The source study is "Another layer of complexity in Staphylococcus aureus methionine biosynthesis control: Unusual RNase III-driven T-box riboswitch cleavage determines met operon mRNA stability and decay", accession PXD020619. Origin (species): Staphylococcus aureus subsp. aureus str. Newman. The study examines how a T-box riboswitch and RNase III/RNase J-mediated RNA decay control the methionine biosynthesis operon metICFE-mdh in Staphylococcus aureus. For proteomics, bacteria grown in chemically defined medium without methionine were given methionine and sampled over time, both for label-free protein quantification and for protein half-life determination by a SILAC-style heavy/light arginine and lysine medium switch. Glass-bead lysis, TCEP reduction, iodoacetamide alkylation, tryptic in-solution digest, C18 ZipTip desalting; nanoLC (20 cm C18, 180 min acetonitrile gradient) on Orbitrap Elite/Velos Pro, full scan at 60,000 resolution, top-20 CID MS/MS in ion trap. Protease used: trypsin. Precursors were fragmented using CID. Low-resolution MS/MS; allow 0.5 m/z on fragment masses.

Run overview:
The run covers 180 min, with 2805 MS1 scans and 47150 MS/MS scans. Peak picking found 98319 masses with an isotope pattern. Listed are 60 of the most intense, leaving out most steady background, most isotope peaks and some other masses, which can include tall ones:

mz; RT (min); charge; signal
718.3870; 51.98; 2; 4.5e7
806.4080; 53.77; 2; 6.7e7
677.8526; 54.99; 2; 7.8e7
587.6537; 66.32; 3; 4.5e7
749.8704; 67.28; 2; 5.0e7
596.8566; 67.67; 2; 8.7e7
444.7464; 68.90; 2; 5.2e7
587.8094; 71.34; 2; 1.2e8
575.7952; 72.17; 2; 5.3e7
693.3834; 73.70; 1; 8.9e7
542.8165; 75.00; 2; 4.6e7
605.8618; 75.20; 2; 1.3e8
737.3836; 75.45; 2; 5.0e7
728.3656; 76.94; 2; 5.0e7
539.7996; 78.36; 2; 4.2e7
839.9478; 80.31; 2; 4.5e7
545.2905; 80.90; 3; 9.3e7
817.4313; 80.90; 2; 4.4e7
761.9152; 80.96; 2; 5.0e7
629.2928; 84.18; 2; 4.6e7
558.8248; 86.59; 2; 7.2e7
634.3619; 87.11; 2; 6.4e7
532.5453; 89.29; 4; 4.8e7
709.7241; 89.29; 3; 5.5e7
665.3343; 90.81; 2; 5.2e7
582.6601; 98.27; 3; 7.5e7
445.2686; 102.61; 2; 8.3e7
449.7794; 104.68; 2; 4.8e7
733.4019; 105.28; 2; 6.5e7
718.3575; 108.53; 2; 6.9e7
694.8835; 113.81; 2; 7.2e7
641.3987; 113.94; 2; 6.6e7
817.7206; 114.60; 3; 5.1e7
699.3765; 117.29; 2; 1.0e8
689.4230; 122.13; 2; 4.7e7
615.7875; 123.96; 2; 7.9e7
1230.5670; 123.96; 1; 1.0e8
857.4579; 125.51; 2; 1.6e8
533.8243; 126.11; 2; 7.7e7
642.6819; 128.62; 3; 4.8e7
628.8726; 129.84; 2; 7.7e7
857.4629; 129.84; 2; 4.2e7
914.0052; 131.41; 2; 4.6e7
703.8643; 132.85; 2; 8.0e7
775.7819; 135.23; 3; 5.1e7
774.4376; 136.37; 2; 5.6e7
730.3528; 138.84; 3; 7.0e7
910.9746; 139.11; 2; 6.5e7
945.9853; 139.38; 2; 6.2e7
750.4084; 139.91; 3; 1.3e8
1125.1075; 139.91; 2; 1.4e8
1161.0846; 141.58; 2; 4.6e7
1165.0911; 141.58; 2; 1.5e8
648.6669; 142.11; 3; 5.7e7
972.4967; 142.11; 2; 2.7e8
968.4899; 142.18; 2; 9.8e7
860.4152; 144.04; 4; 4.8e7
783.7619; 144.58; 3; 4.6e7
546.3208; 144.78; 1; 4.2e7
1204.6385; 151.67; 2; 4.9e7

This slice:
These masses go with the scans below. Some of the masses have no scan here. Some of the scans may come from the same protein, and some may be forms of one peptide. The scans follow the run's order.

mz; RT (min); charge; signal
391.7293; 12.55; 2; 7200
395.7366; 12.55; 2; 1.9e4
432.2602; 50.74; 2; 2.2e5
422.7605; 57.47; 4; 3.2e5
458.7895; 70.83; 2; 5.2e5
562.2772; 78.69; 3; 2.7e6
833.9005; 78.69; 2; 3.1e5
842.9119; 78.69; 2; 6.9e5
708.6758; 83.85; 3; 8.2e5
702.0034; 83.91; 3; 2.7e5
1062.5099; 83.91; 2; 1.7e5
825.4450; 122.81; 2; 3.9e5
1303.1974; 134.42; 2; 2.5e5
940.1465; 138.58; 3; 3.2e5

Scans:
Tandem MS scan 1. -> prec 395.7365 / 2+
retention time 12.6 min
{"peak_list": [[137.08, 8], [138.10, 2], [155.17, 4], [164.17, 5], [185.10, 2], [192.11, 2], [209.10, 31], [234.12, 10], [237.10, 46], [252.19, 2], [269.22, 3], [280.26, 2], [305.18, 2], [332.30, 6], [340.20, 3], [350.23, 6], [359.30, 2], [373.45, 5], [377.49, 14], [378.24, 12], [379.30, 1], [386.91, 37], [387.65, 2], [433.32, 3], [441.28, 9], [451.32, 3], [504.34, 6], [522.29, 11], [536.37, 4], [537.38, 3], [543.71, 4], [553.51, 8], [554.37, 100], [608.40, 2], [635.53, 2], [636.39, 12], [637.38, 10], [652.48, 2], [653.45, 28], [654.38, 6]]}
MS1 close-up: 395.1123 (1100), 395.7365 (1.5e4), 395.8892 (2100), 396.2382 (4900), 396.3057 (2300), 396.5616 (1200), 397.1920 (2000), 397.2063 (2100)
Peptide: HVITANK[Label:13C(6)15N(2)]
Certainty: 99%
Fragment annotation: y1+ = 155.17, y2+ = 269.22, y3+ = 340.20, y4+ = 441.28, y5+ = 554.37, y6+ = 653.45, b2+ = 237.10, b3+ = 350.23, b4+ = 451.32, b5+ = 522.29, b6+ = 636.39, y1-H2O+ = 137.08, y5-H2O+ = 536.37, b3-H2O+ = 332.30, b4-H2O+ = 433.32, b5-H2O+ = 504.34, a2+ = 209.10, precursor-H2O++ = 386.91, y6+ 13C = 654.38

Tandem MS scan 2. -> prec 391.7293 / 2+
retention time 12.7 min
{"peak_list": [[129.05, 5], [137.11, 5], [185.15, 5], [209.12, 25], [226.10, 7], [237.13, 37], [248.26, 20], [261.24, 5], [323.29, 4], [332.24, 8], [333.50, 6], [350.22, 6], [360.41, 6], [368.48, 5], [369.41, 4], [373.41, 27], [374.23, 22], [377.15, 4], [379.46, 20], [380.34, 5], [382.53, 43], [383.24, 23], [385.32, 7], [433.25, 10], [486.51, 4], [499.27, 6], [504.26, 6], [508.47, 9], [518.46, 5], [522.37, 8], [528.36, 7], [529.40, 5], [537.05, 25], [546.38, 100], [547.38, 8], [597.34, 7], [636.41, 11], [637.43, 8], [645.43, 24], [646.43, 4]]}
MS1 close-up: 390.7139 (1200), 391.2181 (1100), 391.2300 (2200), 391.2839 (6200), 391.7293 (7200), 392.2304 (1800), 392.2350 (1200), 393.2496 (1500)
Compared with scan 1, this peptide measures about 8.01 Da lighter. Recurring here: that scan's b2+, b3+, b5+ and b6+. Shifted by that mass: scan 1's y2+ to 261.24, y4+ to 433.25, y5+ to 546.38, y6+ to 645.43.
Peptide: HVITANK
Certainty: 99%
Fragment annotation: y2+ = 261.24, y4+ = 433.25, y5+ = 546.38, y6+ = 645.43, y6++ = 323.29, b2+ = 237.13, b3+ = 350.22, b5+ = 522.37, b6+ = 636.41, y1-H2O+ = 129.05, y5-H2O+ = 528.36, b5-H2O+ = 504.26, a2+ = 209.12, y3+ or b3-H2O+ = 332.24, precursor-H2O++ = 382.53, y5+ 13C = 547.38, y6+ 13C = 646.43

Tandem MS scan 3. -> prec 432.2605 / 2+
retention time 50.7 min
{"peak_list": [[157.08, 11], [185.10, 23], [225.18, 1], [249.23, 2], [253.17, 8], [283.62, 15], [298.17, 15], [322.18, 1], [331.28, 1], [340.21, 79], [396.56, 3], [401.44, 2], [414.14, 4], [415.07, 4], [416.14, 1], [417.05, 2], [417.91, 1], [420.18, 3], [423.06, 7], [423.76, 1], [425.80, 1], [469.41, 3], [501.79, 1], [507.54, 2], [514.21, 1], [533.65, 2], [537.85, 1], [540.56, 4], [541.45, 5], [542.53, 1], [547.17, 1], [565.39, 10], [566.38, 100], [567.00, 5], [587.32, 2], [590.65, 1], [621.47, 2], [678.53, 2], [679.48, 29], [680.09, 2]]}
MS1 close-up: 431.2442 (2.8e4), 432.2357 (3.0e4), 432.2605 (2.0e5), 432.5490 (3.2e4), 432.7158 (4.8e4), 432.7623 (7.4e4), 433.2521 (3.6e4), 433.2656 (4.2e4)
Peptide: AILPFHR[Label:13C(6)15N(4)]
Certainty: 99%
Fragment annotation: y3+ = 469.41, y4+ = 566.38, y4++ = 283.62, b3+ = 298.17, a2+ = 157.08, y1+ or b2+ = 185.10, y5++ or b6++ = 340.21, y5+ or b6+ = 679.48

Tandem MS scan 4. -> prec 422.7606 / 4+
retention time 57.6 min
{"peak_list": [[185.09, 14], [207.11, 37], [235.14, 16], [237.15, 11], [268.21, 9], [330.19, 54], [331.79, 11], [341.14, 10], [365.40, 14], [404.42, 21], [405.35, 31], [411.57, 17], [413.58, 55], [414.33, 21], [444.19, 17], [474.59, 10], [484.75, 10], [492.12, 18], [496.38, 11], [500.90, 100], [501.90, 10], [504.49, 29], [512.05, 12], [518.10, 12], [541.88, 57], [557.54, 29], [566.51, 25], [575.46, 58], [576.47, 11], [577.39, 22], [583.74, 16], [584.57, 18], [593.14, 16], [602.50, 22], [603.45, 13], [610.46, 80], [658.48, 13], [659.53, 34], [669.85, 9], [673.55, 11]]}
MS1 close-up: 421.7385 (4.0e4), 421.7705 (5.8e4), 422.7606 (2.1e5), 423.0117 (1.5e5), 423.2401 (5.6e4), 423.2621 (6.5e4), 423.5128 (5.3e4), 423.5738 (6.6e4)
Peptide: HVITANK[Label:13C(6)15N(2)]DLLAVHLK[Label:13C(6)15N(2)]
Certainty: 99%
Fragment annotation: y2+ = 268.21, y3+ = 405.35, y4+ = 504.49, y5+ = 575.46, y11+++ = 413.58, y12++ = 669.85, b2+ = 237.15, b9++ = 500.90, b10++ = 557.54, b11++ = 593.14, y5+ 13C = 576.47

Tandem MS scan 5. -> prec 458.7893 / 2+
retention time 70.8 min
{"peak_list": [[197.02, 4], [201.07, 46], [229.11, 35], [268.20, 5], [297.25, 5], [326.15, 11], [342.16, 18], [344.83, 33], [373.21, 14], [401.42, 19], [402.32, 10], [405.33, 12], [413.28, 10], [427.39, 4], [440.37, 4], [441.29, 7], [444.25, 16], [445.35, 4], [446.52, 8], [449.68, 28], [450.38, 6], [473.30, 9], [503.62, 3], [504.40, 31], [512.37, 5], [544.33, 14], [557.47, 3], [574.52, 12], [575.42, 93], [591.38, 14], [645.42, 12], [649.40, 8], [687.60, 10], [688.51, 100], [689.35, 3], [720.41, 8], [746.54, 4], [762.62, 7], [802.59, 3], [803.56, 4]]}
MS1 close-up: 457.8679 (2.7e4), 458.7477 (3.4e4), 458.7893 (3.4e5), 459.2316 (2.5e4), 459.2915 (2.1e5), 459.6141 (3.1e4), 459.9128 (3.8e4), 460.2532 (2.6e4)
Relative to scan 4, the neutral mass is about 771.45 Da lighter. Recurring here: that scan's y2+, y3+, y4+ and y5+.
Peptide: DLLAVHLK[Label:13C(6)15N(2)]
Certainty: 99%
Fragment annotation: y2+ = 268.20, y3+ = 405.33, y4+ = 504.40, y5+ = 575.42, y6+ = 688.51, y6++ = 344.83, y7++ = 401.42, b2+ = 229.11, b3+ = 342.16, b4+ = 413.28, b5+ = 512.37, b6+ = 649.40, b7+ = 762.62, y5-H2O+ = 557.47, a2+ = 201.07, precursor-H2O++ = 449.68, y6+ 13C = 689.35

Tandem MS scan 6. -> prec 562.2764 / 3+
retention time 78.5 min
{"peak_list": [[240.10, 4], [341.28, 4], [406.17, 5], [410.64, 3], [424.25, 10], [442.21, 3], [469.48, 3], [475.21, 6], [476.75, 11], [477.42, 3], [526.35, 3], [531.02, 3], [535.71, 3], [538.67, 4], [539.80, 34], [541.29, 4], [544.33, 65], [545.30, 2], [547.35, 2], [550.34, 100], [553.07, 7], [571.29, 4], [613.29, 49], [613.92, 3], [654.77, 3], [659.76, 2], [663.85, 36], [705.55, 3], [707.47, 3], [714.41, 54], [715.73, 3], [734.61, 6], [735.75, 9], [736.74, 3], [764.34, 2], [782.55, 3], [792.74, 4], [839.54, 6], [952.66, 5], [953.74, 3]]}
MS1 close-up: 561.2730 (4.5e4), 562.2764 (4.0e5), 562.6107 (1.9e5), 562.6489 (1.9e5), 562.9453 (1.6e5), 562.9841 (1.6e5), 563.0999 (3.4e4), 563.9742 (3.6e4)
Peptide: EQTTFEEALDEAK[Label:13C(6)15N(2)]R[Label:13C(6)15N(4)]
Certainty: 90%
Fragment annotation: y7++ = 410.64, y8++ = 475.21, y9++ = 539.80, y10++ = 613.29, y11++ = 663.85, y12++ = 714.41, y12+++ = 476.75, b2-H2O+ = 240.10, b4-H2O+ = 442.21, b7-H2O++ = 424.25

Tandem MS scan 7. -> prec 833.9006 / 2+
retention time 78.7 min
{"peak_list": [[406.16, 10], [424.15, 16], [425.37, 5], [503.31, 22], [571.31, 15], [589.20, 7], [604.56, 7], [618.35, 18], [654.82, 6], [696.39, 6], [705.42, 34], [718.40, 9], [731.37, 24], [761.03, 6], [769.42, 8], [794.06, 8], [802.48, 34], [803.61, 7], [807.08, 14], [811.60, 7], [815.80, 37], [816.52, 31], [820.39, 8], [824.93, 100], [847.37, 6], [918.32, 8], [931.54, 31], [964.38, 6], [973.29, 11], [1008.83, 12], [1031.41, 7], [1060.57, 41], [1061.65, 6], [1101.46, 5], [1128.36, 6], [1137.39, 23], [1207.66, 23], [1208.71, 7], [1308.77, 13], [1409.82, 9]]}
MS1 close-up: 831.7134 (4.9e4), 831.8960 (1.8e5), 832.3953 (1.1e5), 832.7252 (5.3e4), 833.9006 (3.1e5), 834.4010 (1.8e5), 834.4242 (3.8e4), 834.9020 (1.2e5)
Compared with scan 6, the neutral mass is about 18.02 Da lighter. Shifted by that mass, divided by the ion's charge: scan 6's y10++ to 604.56, y11++ to 654.82, y12++ to 705.42.
Peptide: EQTTFEEALDEAKR
Certainty: 99%
Fragment annotation: y4+ = 503.31, y5+ = 618.35, y6+ = 731.37, y7+ = 802.48, y8+ = 931.54, y9+ = 1060.57, y10+ = 1207.66, y10++ = 604.56, y11+ = 1308.77, y11++ = 654.82, y12+ = 1409.82, y12++ = 705.42, y13++ = 769.42, y12-H2O++ = 696.39, b5-H2O+ = 589.20, b6-H2O+ = 718.40, b7-H2O+ = 847.37, b8-H2O+ = 918.32, b9-H2O+ = 1031.41, precursor-H2O++ = 824.93, y7+ 13C = 803.61, y9+ 13C = 1061.65, y10+ 13C = 1208.71

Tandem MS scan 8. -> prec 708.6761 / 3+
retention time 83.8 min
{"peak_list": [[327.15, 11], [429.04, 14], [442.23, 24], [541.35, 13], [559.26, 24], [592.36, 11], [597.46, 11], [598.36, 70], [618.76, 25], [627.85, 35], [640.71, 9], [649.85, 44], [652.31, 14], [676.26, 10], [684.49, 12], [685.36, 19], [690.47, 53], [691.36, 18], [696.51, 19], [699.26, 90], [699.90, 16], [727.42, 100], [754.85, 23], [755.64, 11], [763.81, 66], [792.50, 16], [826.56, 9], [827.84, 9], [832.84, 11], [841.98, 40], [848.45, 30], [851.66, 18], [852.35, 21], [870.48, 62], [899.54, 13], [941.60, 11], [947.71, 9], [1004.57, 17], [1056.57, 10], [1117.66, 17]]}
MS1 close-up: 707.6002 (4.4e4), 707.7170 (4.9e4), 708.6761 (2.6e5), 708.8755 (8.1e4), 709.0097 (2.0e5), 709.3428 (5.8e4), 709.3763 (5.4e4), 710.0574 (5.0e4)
Peptide: R[Label:13C(6)15N(4)]LGFAEADPTDDVEGVDAAR[Label:13C(6)15N(4)]
Certainty: 99%
Fragment annotation: y3+ = 327.15, y4+ = 442.23, y5+ = 541.35, y6+ = 598.36, y7+ = 727.42, y8+ = 826.56, y9+ = 941.60, y10+ = 1056.57, y12++ = 627.85, y13++ = 685.36, b6+ = 684.49, b8+ = 870.48, b11++ = 592.36, b12++ = 649.85, b13++ = 699.26, b14++ = 763.81, b15++ = 792.50, b16++ = 841.98, b17++ = 899.54, b13-H2O++ = 690.47, b14-H2O++ = 754.85

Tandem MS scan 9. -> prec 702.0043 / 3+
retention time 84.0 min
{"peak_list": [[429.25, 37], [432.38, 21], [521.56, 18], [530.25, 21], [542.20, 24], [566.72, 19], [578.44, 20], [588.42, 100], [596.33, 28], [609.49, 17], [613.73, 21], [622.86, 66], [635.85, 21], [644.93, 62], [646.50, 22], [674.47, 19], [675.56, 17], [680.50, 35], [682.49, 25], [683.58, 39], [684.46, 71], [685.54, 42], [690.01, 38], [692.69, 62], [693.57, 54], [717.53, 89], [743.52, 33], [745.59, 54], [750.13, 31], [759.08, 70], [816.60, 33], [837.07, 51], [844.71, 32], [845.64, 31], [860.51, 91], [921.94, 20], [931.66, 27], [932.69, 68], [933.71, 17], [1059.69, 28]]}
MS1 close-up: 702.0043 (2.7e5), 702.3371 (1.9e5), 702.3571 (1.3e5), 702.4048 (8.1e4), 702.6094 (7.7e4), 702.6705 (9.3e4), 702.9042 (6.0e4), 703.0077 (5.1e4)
Peptide: RLGFAEADPTDDVEGVDAAR
Certainty: 90%
Fragment annotation: y4+ = 432.38, y6+ = 588.42, y7+ = 717.53, y8+ = 816.60, y9+ = 931.66, y12++ = 622.86, y13++ = 680.50, b6+ = 674.47, b7+ = 745.59, b8+ = 860.51, b10++ = 530.25, b12++ = 644.93, b14++ = 759.08, b16++ = 837.07, b11-H2O++ = 578.44, b12-H2O++ = 635.85, a6+ = 646.50

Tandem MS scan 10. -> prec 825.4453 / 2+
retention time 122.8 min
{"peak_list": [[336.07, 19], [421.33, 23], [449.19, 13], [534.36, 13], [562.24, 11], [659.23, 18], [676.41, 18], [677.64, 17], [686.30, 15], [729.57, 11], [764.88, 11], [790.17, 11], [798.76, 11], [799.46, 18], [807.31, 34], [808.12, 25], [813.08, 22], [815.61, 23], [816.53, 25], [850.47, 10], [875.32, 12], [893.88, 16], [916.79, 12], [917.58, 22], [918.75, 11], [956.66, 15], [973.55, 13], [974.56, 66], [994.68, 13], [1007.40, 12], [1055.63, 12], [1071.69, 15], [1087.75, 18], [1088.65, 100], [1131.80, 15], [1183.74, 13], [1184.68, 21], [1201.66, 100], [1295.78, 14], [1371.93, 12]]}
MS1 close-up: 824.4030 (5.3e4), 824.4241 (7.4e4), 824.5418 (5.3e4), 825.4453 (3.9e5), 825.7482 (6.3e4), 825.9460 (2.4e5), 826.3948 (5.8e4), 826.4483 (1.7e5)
Peptide: FMGILNGTSNFILSK[Label:13C(6)15N(2)]
Certainty: 99%
Fragment annotation: y6+ = 729.57, y8+ = 917.58, y9+ = 974.56, y10+ = 1088.65, y11+ = 1201.66, y13+ = 1371.93, b3+ = 336.07, b4+ = 449.19, b5+ = 562.24, b6+ = 676.41, b12+ = 1295.78, y7-NH3+ = 799.46, y9-H2O+ = 956.66, y10-NH3+ = 1071.69, y11-H2O+ = 1183.74, y11-NH3+ = 1184.68, a4+ = 421.33, a5+ = 534.36, y8+ 13C = 918.75

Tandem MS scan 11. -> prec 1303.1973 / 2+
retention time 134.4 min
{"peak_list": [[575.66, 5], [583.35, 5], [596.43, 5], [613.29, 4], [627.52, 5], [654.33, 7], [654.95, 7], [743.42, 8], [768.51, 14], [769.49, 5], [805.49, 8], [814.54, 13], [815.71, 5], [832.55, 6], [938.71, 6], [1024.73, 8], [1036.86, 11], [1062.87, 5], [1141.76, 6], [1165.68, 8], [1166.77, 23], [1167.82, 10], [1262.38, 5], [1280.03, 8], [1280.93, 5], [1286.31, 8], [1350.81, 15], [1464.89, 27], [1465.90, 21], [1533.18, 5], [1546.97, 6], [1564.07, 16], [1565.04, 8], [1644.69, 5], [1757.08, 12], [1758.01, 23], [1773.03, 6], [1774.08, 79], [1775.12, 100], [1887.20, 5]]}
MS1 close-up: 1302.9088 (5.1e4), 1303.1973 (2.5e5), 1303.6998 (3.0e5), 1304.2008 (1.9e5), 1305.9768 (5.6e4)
Peptide: FEASVAGGIPIVNAINNGLNANNISK[Label:13C(6)15N(2)]
Certainty: 90%
Fragment annotation: y5+ = 583.35, y7+ = 768.51, y9+ = 938.71, y11+ = 1166.77, y13+ = 1350.81, y14+ = 1464.89, y15+ = 1564.07, y17+ = 1774.08, y18+ = 1887.20, y21++ = 1036.86, b9+ = 832.55, b12+ = 1141.76, y15-NH3+ = 1546.97, y17-NH3+ = 1757.08, b9-H2O+ = 814.54, b11-H2O+ = 1024.73, y7+ 13C = 769.49, b9-H2O+ 13C = 815.71, y11+ 13C = 1167.82, y14+ 13C = 1465.90, y15+ 13C = 1565.04, y17+ 13C = 1775.12

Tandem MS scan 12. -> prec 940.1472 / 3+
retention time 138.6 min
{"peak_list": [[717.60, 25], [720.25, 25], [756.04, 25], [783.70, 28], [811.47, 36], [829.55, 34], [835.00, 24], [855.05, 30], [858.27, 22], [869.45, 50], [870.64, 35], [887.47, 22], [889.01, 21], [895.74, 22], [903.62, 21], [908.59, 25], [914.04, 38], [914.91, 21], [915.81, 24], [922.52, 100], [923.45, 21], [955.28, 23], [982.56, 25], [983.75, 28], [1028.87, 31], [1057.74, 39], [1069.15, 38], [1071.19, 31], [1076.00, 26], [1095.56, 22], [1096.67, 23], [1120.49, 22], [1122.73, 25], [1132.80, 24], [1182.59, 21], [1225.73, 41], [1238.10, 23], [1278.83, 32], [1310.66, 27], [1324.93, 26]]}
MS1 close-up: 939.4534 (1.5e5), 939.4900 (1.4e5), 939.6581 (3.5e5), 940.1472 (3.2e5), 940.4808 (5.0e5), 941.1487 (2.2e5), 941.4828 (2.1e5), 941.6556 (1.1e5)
Peptide: none found

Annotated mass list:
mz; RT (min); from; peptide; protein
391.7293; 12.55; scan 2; HVITANK; metL
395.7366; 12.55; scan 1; HVITANK[Label:13C(6)15N(2)]; metL
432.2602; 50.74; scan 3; AILPFHR[Label:13C(6)15N(4)]; metL
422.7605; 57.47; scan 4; HVITANK[Label:13C(6)15N(2)]DLLAVHLK[Label:13C(6)15N(2)]; metL
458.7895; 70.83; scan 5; DLLAVHLK[Label:13C(6)15N(2)]; metL
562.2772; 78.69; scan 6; EQTTFEEALDEAK[Label:13C(6)15N(2)]R[Label:13C(6)15N(4)]; metL
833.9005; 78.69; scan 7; EQTTFEEALDEAKR; metL
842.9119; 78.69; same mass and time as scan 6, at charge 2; EQTTFEEALDEAK[Label:13C(6)15N(2)]R[Label:13C(6)15N(4)]; metL
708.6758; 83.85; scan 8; R[Label:13C(6)15N(4)]LGFAEADPTDDVEGVDAAR[Label:13C(6)15N(4)]; metL
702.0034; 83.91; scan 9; RLGFAEADPTDDVEGVDAAR; metL
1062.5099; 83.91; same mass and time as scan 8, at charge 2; R[Label:13C(6)15N(4)]LGFAEADPTDDVEGVDAAR[Label:13C(6)15N(4)]; metL
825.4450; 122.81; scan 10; FMGILNGTSNFILSK[Label:13C(6)15N(2)]; metL
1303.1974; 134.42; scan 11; FEASVAGGIPIVNAINNGLNANNISK[Label:13C(6)15N(2)]; metL
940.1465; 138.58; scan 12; no label; -

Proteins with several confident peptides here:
- Scans 1, 2, 3, 4, 5, 6, 7, 8, 9, 10 and 11: 8 peptides of Homoserine dehydrogenase (metL, A0A0H3K8E1). These scans cover residues 99-113, 128-168, 172-204 and 377-383 of its 426 residues.